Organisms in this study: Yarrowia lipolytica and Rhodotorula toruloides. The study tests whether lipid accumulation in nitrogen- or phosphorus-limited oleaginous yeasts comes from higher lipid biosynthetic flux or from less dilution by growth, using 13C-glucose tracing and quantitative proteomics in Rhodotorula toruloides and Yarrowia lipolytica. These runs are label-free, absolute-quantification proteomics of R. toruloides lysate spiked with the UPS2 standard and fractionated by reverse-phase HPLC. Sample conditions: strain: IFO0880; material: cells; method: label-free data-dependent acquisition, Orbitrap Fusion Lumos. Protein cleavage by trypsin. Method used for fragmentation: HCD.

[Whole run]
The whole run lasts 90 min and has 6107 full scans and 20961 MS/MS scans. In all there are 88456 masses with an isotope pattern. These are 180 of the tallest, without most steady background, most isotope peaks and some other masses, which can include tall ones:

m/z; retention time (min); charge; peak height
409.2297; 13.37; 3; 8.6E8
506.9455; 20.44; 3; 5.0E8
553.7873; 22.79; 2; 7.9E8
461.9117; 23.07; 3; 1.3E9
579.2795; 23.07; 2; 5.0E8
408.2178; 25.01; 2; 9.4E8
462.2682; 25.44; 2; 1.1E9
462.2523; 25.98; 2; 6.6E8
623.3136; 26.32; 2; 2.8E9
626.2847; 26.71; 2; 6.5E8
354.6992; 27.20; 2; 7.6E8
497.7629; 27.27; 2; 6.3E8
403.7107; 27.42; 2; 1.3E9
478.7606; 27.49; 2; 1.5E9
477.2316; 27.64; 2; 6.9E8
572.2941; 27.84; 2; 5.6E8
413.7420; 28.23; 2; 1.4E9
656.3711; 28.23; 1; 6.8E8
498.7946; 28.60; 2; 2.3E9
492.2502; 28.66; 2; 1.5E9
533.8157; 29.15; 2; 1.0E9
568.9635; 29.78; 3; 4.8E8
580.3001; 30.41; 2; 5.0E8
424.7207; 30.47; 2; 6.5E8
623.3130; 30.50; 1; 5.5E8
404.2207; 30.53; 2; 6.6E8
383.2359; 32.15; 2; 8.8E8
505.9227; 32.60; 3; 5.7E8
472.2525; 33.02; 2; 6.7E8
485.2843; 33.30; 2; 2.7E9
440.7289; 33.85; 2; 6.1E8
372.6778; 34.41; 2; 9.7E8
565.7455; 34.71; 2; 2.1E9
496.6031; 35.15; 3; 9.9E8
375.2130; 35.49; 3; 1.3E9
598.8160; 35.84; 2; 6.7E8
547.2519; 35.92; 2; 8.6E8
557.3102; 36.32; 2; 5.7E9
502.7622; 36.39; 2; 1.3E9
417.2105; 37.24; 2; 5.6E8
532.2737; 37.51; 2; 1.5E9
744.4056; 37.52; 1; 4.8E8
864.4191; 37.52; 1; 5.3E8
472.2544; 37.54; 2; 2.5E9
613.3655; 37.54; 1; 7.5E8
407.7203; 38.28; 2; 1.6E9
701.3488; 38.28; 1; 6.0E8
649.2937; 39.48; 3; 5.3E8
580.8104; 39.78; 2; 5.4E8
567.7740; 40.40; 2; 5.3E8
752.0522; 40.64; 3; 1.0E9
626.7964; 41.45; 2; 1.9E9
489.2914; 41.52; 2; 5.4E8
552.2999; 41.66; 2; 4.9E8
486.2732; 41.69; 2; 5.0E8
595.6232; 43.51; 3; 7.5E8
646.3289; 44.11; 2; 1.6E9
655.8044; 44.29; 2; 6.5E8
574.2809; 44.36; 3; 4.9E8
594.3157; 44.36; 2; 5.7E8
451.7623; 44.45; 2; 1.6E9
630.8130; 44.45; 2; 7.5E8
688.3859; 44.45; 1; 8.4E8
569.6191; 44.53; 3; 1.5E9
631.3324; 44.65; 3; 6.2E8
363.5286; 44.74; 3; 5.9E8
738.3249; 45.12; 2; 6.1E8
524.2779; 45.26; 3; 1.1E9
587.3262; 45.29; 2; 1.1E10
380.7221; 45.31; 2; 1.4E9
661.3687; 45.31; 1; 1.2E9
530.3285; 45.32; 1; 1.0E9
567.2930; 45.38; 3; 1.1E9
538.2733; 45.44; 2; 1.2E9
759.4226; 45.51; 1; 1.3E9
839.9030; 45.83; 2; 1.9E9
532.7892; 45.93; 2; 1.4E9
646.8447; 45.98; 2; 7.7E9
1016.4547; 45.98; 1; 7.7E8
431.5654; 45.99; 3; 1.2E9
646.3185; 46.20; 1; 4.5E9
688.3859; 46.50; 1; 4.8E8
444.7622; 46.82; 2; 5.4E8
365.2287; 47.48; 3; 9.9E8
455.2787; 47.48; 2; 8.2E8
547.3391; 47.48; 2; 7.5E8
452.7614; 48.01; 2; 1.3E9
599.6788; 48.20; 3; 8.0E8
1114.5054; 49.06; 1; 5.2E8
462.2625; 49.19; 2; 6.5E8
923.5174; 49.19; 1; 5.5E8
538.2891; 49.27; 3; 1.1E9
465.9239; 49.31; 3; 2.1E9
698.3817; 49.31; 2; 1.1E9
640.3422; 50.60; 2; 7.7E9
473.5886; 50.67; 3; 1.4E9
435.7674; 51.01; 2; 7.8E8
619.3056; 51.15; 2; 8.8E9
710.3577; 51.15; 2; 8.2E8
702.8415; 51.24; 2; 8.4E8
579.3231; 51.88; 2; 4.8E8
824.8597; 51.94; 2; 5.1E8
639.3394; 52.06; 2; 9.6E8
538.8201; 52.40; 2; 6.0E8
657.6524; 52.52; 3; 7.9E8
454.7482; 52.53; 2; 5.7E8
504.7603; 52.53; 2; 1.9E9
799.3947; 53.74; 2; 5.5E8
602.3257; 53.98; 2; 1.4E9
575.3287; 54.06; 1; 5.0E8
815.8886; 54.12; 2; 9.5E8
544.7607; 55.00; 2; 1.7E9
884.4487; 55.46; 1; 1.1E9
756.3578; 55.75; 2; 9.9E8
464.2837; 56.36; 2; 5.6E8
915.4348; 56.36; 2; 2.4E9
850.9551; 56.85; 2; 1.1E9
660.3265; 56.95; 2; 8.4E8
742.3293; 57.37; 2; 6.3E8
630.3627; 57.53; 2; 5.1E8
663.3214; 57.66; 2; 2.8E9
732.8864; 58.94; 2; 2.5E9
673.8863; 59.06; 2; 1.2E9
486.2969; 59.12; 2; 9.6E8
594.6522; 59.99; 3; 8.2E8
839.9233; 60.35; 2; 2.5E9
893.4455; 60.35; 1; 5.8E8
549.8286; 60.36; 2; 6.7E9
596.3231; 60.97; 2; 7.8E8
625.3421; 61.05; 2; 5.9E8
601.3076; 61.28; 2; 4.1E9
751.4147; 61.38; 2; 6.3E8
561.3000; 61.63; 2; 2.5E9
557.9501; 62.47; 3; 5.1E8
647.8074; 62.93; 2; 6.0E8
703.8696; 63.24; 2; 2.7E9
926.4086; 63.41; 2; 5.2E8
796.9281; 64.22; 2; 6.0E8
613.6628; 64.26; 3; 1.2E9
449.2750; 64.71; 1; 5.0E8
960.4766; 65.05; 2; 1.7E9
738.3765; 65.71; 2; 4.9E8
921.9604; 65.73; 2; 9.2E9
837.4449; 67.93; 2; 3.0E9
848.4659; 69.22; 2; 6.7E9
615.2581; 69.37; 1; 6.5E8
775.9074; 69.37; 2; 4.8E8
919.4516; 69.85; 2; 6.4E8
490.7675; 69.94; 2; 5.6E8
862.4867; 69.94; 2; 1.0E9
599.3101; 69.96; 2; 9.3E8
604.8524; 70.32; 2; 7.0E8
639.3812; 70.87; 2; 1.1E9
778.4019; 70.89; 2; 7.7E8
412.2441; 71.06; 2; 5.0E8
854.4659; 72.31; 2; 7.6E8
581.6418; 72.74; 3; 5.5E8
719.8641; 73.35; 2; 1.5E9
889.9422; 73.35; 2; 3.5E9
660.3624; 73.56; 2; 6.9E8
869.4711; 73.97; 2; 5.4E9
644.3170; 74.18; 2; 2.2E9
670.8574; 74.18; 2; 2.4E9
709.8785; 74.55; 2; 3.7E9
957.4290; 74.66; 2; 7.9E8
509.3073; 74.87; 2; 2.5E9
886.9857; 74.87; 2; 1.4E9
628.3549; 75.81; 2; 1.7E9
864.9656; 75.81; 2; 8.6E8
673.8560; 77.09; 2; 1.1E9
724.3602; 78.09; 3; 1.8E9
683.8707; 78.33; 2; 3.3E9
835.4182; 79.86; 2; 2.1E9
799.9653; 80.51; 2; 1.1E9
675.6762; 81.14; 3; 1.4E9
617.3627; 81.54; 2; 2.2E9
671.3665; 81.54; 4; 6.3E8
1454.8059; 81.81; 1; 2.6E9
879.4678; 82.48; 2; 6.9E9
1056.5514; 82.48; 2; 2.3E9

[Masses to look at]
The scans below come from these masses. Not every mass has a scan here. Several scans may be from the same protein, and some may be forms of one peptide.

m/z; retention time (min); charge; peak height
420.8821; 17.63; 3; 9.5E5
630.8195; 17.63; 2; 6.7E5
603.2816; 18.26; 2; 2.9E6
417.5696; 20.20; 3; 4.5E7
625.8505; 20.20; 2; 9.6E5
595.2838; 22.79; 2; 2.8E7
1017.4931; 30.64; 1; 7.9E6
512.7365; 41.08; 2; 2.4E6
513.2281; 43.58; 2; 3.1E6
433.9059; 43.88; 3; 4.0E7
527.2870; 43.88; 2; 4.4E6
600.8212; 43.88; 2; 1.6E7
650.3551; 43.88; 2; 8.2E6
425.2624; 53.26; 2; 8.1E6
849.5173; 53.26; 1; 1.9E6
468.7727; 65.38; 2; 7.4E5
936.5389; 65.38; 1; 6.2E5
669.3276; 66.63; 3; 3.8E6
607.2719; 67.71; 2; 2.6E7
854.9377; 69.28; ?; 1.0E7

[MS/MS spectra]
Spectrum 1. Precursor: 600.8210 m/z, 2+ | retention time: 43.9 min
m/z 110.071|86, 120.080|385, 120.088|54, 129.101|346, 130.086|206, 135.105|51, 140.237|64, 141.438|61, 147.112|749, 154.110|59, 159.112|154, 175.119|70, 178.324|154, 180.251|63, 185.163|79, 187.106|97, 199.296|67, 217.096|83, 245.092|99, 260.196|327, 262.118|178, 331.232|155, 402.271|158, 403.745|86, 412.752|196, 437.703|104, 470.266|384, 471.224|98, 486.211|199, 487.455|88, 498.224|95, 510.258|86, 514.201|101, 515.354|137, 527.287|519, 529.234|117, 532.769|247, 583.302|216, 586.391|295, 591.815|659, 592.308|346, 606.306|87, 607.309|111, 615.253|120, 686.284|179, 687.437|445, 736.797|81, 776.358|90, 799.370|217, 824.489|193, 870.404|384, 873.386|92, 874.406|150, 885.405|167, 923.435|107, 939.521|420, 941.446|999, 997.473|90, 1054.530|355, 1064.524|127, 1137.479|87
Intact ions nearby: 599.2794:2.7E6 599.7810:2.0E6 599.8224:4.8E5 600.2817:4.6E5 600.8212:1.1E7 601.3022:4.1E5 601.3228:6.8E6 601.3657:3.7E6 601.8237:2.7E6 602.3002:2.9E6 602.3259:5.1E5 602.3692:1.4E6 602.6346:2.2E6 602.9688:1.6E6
Assigned peaks: y1 147.11, y2 260.20, y3 331.23, y4 402.27, y5 515.35, y6 586.39, y7 687.44, y8 824.49, y8^2 412.75, y9 939.52, y9^2 470.27, y10^2 527.29, b2 262.12, b4 514.20, b5 615.25, b6 686.28, b7 799.37, b8 870.40, b9 941.45, b9^2 471.22, b10 1054.53, y1-H2O 129.10, y1-NH3 130.09, y8-H2O^2 403.75, b2-NH3 245.09, b9-H2O 923.44, a4 486.21, parent-H2O^2 591.82, parent-NH3^2 592.31, immonium H 110.07, immonium F 120.08
Putative IDs:
#1 FNDHTAIAAIK: firm, 99%

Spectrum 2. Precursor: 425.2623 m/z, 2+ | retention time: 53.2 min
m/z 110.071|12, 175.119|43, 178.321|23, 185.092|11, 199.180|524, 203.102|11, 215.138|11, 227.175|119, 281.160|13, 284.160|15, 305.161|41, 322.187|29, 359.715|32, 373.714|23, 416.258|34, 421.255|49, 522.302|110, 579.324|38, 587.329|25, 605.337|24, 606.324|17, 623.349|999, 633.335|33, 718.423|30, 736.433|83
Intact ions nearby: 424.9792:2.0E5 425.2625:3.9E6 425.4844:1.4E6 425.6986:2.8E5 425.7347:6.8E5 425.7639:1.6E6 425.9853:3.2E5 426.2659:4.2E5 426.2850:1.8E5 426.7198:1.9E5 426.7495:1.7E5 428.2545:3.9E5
Assigned peaks: y1 175.12, y2 322.19, y3 421.26, y4 522.30, y5 623.35, y6 736.43, b2 227.18, y2-NH3 305.16, y5-H2O 605.34, y5-NH3 606.32, y6-H2O 718.42, y6-H2O^2 359.72, a2 199.18, parent-H2O^2 416.26, TT-H2O internal 185.09, TT internal 203.10, IT internal 215.14
Putative IDs:
#1 LITTVFR: firm, 99%

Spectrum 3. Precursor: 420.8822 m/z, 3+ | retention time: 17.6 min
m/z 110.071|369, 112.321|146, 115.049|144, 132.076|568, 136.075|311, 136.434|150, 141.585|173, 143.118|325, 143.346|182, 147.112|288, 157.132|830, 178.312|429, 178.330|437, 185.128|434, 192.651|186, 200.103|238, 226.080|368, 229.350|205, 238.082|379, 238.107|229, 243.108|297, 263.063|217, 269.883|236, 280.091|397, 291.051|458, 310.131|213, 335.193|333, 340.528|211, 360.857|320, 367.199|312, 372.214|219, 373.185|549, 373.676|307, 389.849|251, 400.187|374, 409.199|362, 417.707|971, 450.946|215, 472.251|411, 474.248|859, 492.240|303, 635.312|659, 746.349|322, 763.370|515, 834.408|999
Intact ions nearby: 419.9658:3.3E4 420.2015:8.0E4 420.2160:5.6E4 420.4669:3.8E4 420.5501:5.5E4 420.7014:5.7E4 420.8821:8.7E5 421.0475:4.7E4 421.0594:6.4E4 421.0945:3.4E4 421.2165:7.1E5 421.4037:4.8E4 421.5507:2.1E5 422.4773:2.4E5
Assigned peaks: y1 147.11, y3 335.19, y4 472.25, y5 635.31, y6 763.37, y7 834.41, y7^2 417.71, y8^2 474.25, b2 243.11, y6-NH3 746.35, y6-H2O^2 373.19, y6-NH3^2 373.68, b2-NH3 226.08, AL-CO internal 157.13, AL internal 185.13, QA internal 200.10, immonium H 110.07, immonium Y 136.08
Putative IDs:
#1 NQALAQYHSTK: firm, 99%

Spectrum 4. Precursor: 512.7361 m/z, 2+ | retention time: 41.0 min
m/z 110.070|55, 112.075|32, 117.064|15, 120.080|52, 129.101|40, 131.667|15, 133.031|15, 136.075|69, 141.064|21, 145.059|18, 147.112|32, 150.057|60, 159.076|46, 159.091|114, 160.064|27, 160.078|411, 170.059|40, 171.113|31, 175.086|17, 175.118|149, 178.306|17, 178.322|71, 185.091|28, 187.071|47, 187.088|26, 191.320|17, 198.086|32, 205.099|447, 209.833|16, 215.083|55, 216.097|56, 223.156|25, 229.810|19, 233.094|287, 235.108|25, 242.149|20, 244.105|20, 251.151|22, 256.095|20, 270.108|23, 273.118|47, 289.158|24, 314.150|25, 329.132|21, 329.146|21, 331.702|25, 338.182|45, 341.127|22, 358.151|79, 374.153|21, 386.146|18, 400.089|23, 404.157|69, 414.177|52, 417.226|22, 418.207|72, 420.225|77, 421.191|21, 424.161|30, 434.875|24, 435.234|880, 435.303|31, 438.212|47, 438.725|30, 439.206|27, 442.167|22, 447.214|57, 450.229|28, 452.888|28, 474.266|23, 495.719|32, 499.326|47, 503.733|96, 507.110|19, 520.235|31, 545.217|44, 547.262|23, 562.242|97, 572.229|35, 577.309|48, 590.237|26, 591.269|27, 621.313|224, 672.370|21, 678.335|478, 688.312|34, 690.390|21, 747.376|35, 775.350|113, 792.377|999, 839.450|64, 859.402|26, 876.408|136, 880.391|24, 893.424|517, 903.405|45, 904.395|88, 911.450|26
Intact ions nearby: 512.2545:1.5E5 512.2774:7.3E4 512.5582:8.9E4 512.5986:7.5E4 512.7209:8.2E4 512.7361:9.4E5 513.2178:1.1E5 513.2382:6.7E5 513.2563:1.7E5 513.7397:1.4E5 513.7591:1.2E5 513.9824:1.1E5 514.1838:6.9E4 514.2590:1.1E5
Assigned peaks: y1 175.12, y2 338.18, y3 435.23, y4 621.31, y5 678.34, y6 792.38, y7 893.42, y7^2 447.21, b2 233.09, b4 404.16, b5 590.24, y3-H2O 417.23, y3-NH3 418.21, y6-NH3 775.35, y7-H2O^2 438.21, b2-H2O 215.08, b4-H2O 386.15, b5-H2O 572.23, a2 205.10, a5 562.24, parent-H2O^2 503.73, TN-H2O internal 198.09, TN internal 216.10, TNG internal 273.12, NGW internal 358.15, immonium Y 136.08, immonium W 159.09
Putative IDs:
#1 MTNGWPYR: firm, 99%

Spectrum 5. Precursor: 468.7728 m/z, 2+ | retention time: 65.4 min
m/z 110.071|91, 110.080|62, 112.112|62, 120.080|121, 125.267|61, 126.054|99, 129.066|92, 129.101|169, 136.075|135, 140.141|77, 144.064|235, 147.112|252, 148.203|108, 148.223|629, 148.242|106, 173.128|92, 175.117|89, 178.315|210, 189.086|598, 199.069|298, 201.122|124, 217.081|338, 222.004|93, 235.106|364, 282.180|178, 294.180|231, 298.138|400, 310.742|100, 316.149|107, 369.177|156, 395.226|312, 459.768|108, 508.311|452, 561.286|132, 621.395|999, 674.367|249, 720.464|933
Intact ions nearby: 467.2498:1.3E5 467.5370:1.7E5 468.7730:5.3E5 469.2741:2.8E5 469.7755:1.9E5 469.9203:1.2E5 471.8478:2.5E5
Assigned peaks: y1 147.11, y2 294.18, y3 395.23, y4 508.31, y5 621.40, y6 720.46, b2 217.08, b3 316.15, y1-H2O 129.10, b2-H2O 199.07, b3-H2O 298.14, a2 189.09, parent-H2O^2 459.77, TV-CO internal 173.13, TV internal 201.12, immonium F 120.08
Putative IDs:
#1 DTVLLTFK: firm, 99%

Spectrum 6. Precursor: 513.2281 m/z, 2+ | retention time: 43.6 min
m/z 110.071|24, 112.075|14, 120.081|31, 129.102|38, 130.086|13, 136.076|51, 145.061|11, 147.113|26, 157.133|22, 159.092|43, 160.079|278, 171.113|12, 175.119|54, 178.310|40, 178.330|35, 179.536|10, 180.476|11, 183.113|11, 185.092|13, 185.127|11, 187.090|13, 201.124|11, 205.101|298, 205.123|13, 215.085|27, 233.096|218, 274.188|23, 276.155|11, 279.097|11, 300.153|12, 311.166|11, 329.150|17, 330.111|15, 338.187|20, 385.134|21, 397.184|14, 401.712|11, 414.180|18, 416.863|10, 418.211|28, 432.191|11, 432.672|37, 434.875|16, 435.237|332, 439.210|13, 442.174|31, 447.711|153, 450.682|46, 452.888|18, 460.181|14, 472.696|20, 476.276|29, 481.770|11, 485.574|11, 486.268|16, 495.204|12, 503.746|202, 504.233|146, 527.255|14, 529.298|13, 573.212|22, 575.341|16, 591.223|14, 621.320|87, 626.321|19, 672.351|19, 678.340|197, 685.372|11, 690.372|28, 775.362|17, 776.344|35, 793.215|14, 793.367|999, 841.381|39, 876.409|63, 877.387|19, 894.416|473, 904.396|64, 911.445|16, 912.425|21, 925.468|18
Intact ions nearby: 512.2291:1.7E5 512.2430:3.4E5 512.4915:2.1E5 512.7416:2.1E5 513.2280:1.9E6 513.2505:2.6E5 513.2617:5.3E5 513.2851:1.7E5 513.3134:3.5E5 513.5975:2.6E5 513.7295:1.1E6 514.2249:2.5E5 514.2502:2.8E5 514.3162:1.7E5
Relative to scan 4, the neutral mass is about 0.98 Da heavier. Shared peaks include that scan's b2, y1, y2, y3, y4 and y5. Moved by the same mass, divided by the ion's charge: scan 4's b5 to 591.22, y6 to 793.37, y7 to 894.42, y7^2 to 447.71.
Assigned peaks: y1 175.12, y2 338.19, y3 435.24, y4 621.32, y4^2 311.17, y5 678.34, y6 793.37, y6^2 397.18, y7 894.42, y7^2 447.71, b2 233.10, b5 591.22, y3-NH3 418.21, y6-NH3 776.34, y7-H2O 876.41, y7-NH3 877.39, b2-H2O 215.09, b3-H2O 330.11, b5-H2O 573.21, a2 205.10, parent-H2O^2 504.23, immonium Y 136.08, immonium W 159.09
Putative IDs:
#1 MTN[+0.9840]GWPYR: firm, 99%

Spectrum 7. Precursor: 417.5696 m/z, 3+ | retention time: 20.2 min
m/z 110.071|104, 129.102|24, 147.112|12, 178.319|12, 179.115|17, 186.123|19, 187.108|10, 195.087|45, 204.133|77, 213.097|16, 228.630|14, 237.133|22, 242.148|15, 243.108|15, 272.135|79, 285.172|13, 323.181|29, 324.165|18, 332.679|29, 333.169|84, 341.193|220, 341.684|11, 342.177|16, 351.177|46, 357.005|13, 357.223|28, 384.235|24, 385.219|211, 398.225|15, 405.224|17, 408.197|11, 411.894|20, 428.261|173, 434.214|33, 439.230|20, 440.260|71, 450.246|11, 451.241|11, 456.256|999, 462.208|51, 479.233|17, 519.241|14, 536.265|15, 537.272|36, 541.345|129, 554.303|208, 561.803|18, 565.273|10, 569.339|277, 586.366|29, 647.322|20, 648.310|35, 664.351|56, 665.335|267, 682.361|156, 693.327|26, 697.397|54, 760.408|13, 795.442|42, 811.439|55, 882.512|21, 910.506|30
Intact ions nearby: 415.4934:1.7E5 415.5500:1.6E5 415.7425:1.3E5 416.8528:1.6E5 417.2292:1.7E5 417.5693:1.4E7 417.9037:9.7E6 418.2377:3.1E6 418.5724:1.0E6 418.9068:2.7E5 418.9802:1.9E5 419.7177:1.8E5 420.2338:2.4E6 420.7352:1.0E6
Assigned peaks: y1 147.11, y2 204.13, y3 341.19, y4 440.26, y5 554.30, y6 682.36, y6^2 341.68, y7 795.44, y7^2 398.23, b2 272.14, b3 385.22, b4 456.26, b4^2 228.63, b5 569.34, b5^2 285.17, b6 697.40, b7 811.44, b8 910.51, y1-H2O 129.10, y2-H2O 186.12, y2-NH3 187.11, y3-H2O 323.18, y3-NH3 324.17, y5-NH3 537.27, y6-NH3 665.34, y6-NH3^2 333.17, b4-NH3 439.23, a3 357.22, a4 428.26, a5 541.35, a8 882.51, parent-NH3^3 411.89, HG internal 195.09, VH internal 237.13, IQ internal 242.15, QN internal 243.11, QNV internal 342.18, NVH internal 351.18, NVHG internal 408.20, QNVH internal 479.23, immonium H 110.07
Putative IDs:
#1 RDIAIQNVHGK: firm, 99%

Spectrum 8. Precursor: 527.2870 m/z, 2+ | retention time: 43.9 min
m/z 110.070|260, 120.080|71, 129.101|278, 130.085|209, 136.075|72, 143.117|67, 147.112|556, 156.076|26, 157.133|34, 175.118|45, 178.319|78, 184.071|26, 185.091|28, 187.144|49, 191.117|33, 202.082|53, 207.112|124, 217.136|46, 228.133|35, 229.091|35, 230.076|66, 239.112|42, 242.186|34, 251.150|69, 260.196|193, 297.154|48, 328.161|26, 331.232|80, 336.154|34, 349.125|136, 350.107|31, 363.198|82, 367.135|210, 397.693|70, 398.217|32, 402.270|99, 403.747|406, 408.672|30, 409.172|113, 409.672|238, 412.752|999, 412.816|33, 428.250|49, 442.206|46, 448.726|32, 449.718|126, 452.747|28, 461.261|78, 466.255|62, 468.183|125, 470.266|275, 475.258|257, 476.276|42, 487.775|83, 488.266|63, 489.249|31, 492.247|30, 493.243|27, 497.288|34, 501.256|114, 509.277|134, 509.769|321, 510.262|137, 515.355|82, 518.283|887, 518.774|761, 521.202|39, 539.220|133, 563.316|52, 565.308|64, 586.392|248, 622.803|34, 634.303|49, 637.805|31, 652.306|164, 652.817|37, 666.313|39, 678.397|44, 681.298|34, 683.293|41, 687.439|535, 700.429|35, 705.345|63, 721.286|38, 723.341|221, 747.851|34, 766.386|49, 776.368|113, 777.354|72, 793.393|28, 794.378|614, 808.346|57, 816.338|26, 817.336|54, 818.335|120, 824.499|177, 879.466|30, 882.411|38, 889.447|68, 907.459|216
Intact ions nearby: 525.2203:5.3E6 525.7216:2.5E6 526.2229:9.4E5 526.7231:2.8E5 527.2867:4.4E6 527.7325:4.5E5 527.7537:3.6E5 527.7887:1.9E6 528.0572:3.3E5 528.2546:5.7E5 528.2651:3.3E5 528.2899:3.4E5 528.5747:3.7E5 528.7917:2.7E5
Relative to scan 1, the neutral mass is about 147.07 Da lighter. The two peak together, so the shorter may have broken off the longer in the ion source. The peaks in common include scan 1's y3, y4, y5, y6, y7, y8, y8^2 and y9^2. Moved by the same mass: that scan's b4 to 367.14 (b3 here), b5 to 468.18 (b4 here), b6 to 539.22 (b5 here), b7 to 652.31 (b6 here), b8 to 723.34 (b7 here).
Assigned peaks: y1 147.11, y2 260.20, y3 331.23, y4 402.27, y5 515.36, y6 586.39, y7 687.44, y8 824.50, y8^2 412.75, y9^2 470.27, b2 230.08, b3 367.14, b4 468.18, b5 539.22, b6 652.31, b7 723.34, b8 794.38, b8^2 397.69, b9 907.46, y1-H2O 129.10, y1-NH3 130.09, y2-H2O 242.19, y8-H2O^2 403.75, y9-H2O^2 461.26, b3-H2O 349.13, b3-NH3 350.11, b8-H2O 776.37, b8-NH3 777.35, b9-H2O 889.45, a2 202.08, a8 766.39, a9 879.47, parent-H2O^2 518.28, parent-NH3^2 518.77, HT internal 239.11, immonium H 110.07
Putative IDs:
#1 NDHTAIAAIK: firm, 99%

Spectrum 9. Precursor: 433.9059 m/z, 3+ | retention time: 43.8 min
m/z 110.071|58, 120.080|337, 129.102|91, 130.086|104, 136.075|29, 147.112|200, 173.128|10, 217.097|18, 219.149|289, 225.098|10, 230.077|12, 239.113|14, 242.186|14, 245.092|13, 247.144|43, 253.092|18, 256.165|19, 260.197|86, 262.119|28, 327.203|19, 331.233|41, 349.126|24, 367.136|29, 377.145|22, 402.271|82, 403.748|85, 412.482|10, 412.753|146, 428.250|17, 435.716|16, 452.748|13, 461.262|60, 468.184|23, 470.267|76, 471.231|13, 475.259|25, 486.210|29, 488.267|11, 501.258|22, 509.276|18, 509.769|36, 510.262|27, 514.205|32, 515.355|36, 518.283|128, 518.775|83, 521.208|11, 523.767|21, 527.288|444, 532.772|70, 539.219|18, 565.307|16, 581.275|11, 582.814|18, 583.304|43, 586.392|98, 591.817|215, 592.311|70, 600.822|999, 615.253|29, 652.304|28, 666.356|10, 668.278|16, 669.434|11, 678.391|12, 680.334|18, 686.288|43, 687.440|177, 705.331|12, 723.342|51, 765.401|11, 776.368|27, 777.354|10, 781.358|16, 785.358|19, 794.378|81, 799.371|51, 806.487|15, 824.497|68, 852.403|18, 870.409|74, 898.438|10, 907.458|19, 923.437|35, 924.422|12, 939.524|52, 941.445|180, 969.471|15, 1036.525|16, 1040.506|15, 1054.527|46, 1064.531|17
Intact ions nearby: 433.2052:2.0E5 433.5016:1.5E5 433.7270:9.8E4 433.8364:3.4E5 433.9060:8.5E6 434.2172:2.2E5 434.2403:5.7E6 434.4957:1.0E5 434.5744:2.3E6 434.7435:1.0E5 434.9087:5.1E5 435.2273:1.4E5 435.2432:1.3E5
Relative to scan 1, the neutral mass is about 99.07 Da heavier. The two peak together, so the shorter may have broken off the longer in the ion source. The peaks in common include that scan's y5, y6, y7, y8, y8^2, y9, y9^2 and y10^2. Moved by the same mass: scan 1's b6 to 785.36 (b7 here), b7 to 898.44 (b8 here), b8 to 969.47 (b9 here), b9 to 1040.51 (b10 here).
Assigned peaks: y1 147.11, y2 260.20, y3 331.23, y4 402.27, y5 515.36, y6 586.39, y7 687.44, y8 824.50, y8^2 412.75, y9 939.52, y9^2 470.27, y10^2 527.29, y11^2 600.82, b2 247.14, b7 785.36, b8 898.44, b9 969.47, b10 1040.51, y1-H2O 129.10, y1-NH3 130.09, y2-H2O 242.19, y7-H2O 669.43, y8-H2O 806.49, y8-H2O^2 403.75, y9-H2O^2 461.26, y10-H2O^2 518.28, y10-NH3^2 518.78, y11-H2O^2 591.82, y11-NH3^2 592.31, a2 219.15, DH-CO internal 225.10, ND internal 230.08, HT internal 239.11, DH internal 253.09, AIA internal 256.17, FN internal 262.12, AIAA internal 327.20, NDH internal 367.14, FND internal 377.15, NDHT internal 468.18, FNDH internal 514.21, immonium H 110.07, immonium F 120.08
Putative IDs:
#1 VFNDHTAIAAIK: firm, 99%

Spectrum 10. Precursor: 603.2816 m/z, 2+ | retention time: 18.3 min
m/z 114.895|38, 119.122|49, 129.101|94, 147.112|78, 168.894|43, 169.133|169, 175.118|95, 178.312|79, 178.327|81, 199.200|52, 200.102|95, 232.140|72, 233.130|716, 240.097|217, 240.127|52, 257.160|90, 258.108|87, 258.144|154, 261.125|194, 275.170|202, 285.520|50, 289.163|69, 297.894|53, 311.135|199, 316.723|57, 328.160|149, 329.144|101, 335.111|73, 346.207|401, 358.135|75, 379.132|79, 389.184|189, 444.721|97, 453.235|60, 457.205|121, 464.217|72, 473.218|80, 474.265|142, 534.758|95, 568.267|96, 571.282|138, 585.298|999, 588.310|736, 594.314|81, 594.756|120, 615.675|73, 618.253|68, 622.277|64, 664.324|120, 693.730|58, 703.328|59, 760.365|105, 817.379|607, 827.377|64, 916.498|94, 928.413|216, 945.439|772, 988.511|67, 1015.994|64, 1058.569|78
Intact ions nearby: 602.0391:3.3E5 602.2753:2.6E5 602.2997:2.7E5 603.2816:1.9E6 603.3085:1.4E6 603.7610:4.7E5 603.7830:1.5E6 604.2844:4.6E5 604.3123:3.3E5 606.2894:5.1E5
Assigned peaks: y1 175.12, y2 232.14, y6 588.31, y7 703.33, y8 760.37, y9 817.38, y10 945.44, y10^2 473.22, b2 261.13, b3 389.18, b6 618.25, y6-NH3 571.28, y10-NH3 928.41, y10-H2O^2 464.22, a2 233.13, QGGD internal 358.14
Putative IDs:
#1 M[+15.9949]LQGGDPTGTGR: good, 95%
#2 M[+15.9949]IQGGDPTGTGR: speculative, 5%

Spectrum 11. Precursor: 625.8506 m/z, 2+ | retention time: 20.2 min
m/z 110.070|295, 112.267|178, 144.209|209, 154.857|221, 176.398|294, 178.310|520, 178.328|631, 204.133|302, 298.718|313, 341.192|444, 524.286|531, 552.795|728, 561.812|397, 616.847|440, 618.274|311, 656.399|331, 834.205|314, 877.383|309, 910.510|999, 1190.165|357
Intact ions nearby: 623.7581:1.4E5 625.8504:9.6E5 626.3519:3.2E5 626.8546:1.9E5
Same neutral mass as scan 7, at another charge and at about the same time. Shared peaks include that scan's b8, y2 and y3.
Assigned peaks: y2 204.13, y3 341.19, b8 910.51, b9^2 524.29, b10^2 552.80, parent-H2O^2 616.85, immonium H 110.07
Putative IDs:
#1 RDIAIQNVHGK: good, 90%

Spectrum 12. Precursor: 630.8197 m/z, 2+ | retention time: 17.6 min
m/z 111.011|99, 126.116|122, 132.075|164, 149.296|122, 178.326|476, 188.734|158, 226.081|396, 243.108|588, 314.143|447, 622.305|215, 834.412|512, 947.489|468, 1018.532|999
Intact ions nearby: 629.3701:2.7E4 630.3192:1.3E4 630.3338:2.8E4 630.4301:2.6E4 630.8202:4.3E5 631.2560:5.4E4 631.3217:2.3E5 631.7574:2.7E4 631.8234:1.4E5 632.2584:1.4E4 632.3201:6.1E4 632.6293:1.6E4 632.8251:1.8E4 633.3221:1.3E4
Assigned peaks: y7 834.41, y8 947.49, y9 1018.53, b2 243.11, b3 314.14, b2-NH3 226.08, parent-NH3^2 622.31
Putative IDs:
#1 NQALAQYHSTK: good, 90%

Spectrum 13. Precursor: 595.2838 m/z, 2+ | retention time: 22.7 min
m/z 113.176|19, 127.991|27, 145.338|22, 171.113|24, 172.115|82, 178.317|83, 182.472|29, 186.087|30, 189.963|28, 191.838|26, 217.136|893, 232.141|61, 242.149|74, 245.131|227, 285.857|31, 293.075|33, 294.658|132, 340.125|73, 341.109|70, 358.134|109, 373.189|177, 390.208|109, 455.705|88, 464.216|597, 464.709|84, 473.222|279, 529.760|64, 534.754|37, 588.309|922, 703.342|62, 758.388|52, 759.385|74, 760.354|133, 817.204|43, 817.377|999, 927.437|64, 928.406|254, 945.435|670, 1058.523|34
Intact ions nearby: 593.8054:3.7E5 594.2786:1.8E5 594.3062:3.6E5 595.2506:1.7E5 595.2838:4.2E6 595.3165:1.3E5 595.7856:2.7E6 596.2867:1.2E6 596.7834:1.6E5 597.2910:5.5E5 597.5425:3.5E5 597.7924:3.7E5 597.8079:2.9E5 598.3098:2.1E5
Relative to scan 10, this peptide measures about 16.00 Da lighter. The peaks in common include scan 10's y2, y6, y7, y8, y9, y10 and y10^2. Moved by the same mass: that scan's b2 to 245.13, b3 to 373.19.
Assigned peaks: y2 232.14, y4 390.21, y6 588.31, y6^2 294.66, y7 703.34, y8 760.35, y9 817.38, y10 945.44, y10^2 473.22, y11 1058.52, y11^2 529.76, b2 245.13, b3 373.19, y10-NH3 928.41, y10-H2O^2 464.22, y10-NH3^2 464.71, a2 217.14, QG internal 186.09, LQ internal 242.15, QGGD internal 358.13
Putative IDs:
#1 MLQGGDPTGTGR: good, 95%
#2 MIQGGDPTGTGR: speculative, 5%

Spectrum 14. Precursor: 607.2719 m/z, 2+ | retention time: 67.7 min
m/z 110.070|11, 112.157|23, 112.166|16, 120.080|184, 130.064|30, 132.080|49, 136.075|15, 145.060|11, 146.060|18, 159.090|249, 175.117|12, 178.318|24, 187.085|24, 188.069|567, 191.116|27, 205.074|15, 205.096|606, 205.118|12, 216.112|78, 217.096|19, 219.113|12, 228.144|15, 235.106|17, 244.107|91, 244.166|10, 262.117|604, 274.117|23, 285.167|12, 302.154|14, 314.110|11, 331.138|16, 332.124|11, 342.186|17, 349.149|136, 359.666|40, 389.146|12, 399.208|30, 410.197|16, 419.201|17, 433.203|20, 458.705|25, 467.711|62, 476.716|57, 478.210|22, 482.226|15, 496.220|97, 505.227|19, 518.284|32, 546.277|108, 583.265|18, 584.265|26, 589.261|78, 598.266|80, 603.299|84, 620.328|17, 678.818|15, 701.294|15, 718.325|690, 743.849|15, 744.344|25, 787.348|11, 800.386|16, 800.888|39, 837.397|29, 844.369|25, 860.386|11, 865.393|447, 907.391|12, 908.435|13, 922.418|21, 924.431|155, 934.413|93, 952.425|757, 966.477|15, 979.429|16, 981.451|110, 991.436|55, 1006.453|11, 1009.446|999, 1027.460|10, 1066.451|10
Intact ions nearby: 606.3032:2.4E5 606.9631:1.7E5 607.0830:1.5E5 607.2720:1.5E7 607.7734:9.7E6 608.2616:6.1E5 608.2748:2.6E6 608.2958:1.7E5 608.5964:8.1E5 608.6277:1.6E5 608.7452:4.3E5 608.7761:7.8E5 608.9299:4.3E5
Assigned peaks: y1 205.10, y2 262.12, y3 349.15, y4 496.22, b2 228.14, b3 285.17, b4 342.19, b5 399.21, b6 546.28, b7 603.30, b7^2 302.15, b8 718.33, b8^2 359.67, b9 865.39, b9^2 433.20, b10 952.43, b10^2 476.72, b11 1009.45, b11^2 505.23, y1-H2O 187.09, y2-H2O 244.11, y3-H2O 331.14, y4-H2O 478.21, b8-NH3 701.29, b10-H2O 934.41, b10-H2O^2 467.71, b11-H2O 991.44, a6 518.28, a9 837.40, a10 924.43, a11 981.45, parent-H2O^2 598.27, SG internal 145.06, FS-H2O internal 217.10, FS internal 235.11, immonium F 120.08, immonium W 159.09
Putative IDs:
#1 RAGGGFGDFSGW: firm, 99%

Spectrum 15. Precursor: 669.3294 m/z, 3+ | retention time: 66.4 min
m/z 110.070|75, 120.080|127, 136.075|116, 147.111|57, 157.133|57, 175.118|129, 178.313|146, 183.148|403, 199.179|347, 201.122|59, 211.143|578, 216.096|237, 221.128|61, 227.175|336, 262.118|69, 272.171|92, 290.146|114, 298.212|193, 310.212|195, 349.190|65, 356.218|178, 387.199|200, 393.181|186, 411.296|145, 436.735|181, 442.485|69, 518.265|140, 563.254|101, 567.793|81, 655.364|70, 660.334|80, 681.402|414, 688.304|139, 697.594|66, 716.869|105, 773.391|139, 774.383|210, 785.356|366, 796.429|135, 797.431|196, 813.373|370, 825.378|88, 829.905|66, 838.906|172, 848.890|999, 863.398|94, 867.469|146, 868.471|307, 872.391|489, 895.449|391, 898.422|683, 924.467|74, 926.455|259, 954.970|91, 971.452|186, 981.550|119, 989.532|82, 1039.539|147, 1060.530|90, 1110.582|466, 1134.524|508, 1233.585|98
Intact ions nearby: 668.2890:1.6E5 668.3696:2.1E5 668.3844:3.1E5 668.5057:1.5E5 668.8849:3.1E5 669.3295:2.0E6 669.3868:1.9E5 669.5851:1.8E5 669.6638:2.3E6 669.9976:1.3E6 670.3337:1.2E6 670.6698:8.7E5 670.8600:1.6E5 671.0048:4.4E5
Assigned peaks: y1 175.12, y2 290.15, y5 688.30, y6 785.36, y6^2 393.18, y7 872.39, y8 971.45, y9 1134.52, y10 1233.59, y14^2 848.89, y15^2 898.42, y16^2 954.97, b2 211.14, b3 310.21, b7 773.39, b7^2 387.20, b8^2 436.74, b9^2 518.27, a2 183.15, PNDHV internal 563.25, immonium H 110.07, immonium Y 136.08
Putative IDs:
#1 PLVPNDHVYVSPPWDDR: firm, 99%

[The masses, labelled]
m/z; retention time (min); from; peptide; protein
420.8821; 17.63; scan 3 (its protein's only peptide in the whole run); NQALAQYHSTK; BY PROTMAP: gi|472582786|gb|EMS20457.1| DNA-binding protein [Rhodosporidium toruloides NP11] gi|647402043|emb|CDR48350.1| RHTO0S17e01750g1_1 [Rhodosporidium toruloides] (A0A0K3CN33) (rests on one peptide)
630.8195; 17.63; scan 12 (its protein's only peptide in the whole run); NQALAQYHSTK; BY PROTMAP: gi|472582786|gb|EMS20457.1| DNA-binding protein [Rhodosporidium toruloides NP11] gi|647402043|emb|CDR48350.1| RHTO0S17e01750g1_1 [Rhodosporidium toruloides] (A0A0K3CN33) (rests on one peptide)
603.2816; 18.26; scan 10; M[+15.9949]LQGGDPTGTGR; BY PROTMAP: gi|472581502|gb|EMS19236.1| peptidyl-prolyl cis-trans isomerase-like 2 [Rhodosporidium toruloides NP11] gi|647397046|emb|CDR39813.1| RHTO0S04e10000g1_1 [Rhodosporidium toruloides] (A0A0K3CBM7)
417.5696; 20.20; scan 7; RDIAIQNVHGK; Proteophosphoglycan ppg4 (A0A0K3CGU3)
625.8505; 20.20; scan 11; RDIAIQNVHGK; Proteophosphoglycan ppg4 (A0A0K3CGU3)
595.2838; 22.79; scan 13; MLQGGDPTGTGR; BY PROTMAP: gi|472581502|gb|EMS19236.1| peptidyl-prolyl cis-trans isomerase-like 2 [Rhodosporidium toruloides NP11] gi|647397046|emb|CDR39813.1| RHTO0S04e10000g1_1 [Rhodosporidium toruloides] (A0A0K3CBM7)
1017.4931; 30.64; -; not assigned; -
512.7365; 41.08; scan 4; MTNGWPYR; Proteophosphoglycan ppg4 (A0A0K3C925)
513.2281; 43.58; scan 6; MTN[+0.9840]GWPYR; Proteophosphoglycan ppg4 (A0A0K3C925)
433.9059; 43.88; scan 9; VFNDHTAIAAIK; BY PROTMAP: gi|472581502|gb|EMS19236.1| peptidyl-prolyl cis-trans isomerase-like 2 [Rhodosporidium toruloides NP11] gi|647397046|emb|CDR39813.1| RHTO0S04e10000g1_1 [Rhodosporidium toruloides] (A0A0K3CBM7)
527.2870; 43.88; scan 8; NDHTAIAAIK; BY PROTMAP: gi|472581502|gb|EMS19236.1| peptidyl-prolyl cis-trans isomerase-like 2 [Rhodosporidium toruloides NP11] gi|647397046|emb|CDR39813.1| RHTO0S04e10000g1_1 [Rhodosporidium toruloides] (A0A0K3CBM7)
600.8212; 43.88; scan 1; FNDHTAIAAIK; BY PROTMAP: gi|472581502|gb|EMS19236.1| peptidyl-prolyl cis-trans isomerase-like 2 [Rhodosporidium toruloides NP11] gi|647397046|emb|CDR39813.1| RHTO0S04e10000g1_1 [Rhodosporidium toruloides] (A0A0K3CBM7)
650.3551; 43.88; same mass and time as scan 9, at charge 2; VFNDHTAIAAIK; BY PROTMAP: gi|472581502|gb|EMS19236.1| peptidyl-prolyl cis-trans isomerase-like 2 [Rhodosporidium toruloides NP11] gi|647397046|emb|CDR39813.1| RHTO0S04e10000g1_1 [Rhodosporidium toruloides] (A0A0K3CBM7)
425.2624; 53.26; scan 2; LITTVFR; Proteophosphoglycan ppg4 (A0A0K3CGU3)
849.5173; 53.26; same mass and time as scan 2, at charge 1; LITTVFR; Proteophosphoglycan ppg4 (A0A0K3CGU3)
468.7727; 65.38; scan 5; DTVLLTFK; Proteophosphoglycan ppg4 (A0A0K3C925)
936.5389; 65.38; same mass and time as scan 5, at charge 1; DTVLLTFK; Proteophosphoglycan ppg4 (A0A0K3C925)
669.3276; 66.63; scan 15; PLVPNDHVYVSPPWDDR; Proteophosphoglycan ppg4 (A0A0K3C925)
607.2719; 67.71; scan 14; RAGGGFGDFSGW; BY PROTMAP: gi|472581502|gb|EMS19236.1| peptidyl-prolyl cis-trans isomerase-like 2 [Rhodosporidium toruloides NP11] gi|647397046|emb|CDR39813.1| RHTO0S04e10000g1_1 [Rhodosporidium toruloides] (A0A0K3CBM7)
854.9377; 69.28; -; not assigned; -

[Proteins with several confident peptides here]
- Scans 1, 8, 9, 10, 13 and 14: 5 peptides of BY PROTMAP: gi|472581502|gb|EMS19236.1| peptidyl-prolyl cis-trans isomerase-like 2 [Rhodosporidium toruloides NP11] gi|647397046|emb|CDR39813.1| RHTO0S04e10000g1_1 [Rhodosporidium toruloides] (FGENESH: predicted gene_1.407, A0A0K3CBM7). These scans cover residues 112-123, 340-351 and 560-571 of its 571 residues.
- Scans 2, 7 and 11: 2 peptides of Proteophosphoglycan ppg4 (FGENESH: predicted gene_4.28, A0A0K3CGU3). These scans cover residues 287-297 and 329-335 of its 506 residues.
- Scans 4, 5, 6 and 15: 3 peptides of Proteophosphoglycan ppg4 (FGENESH: predicted gene_2.182, A0A0K3C925). These scans cover residues 21-37, 311-318 and 868-875 of its 1787 residues.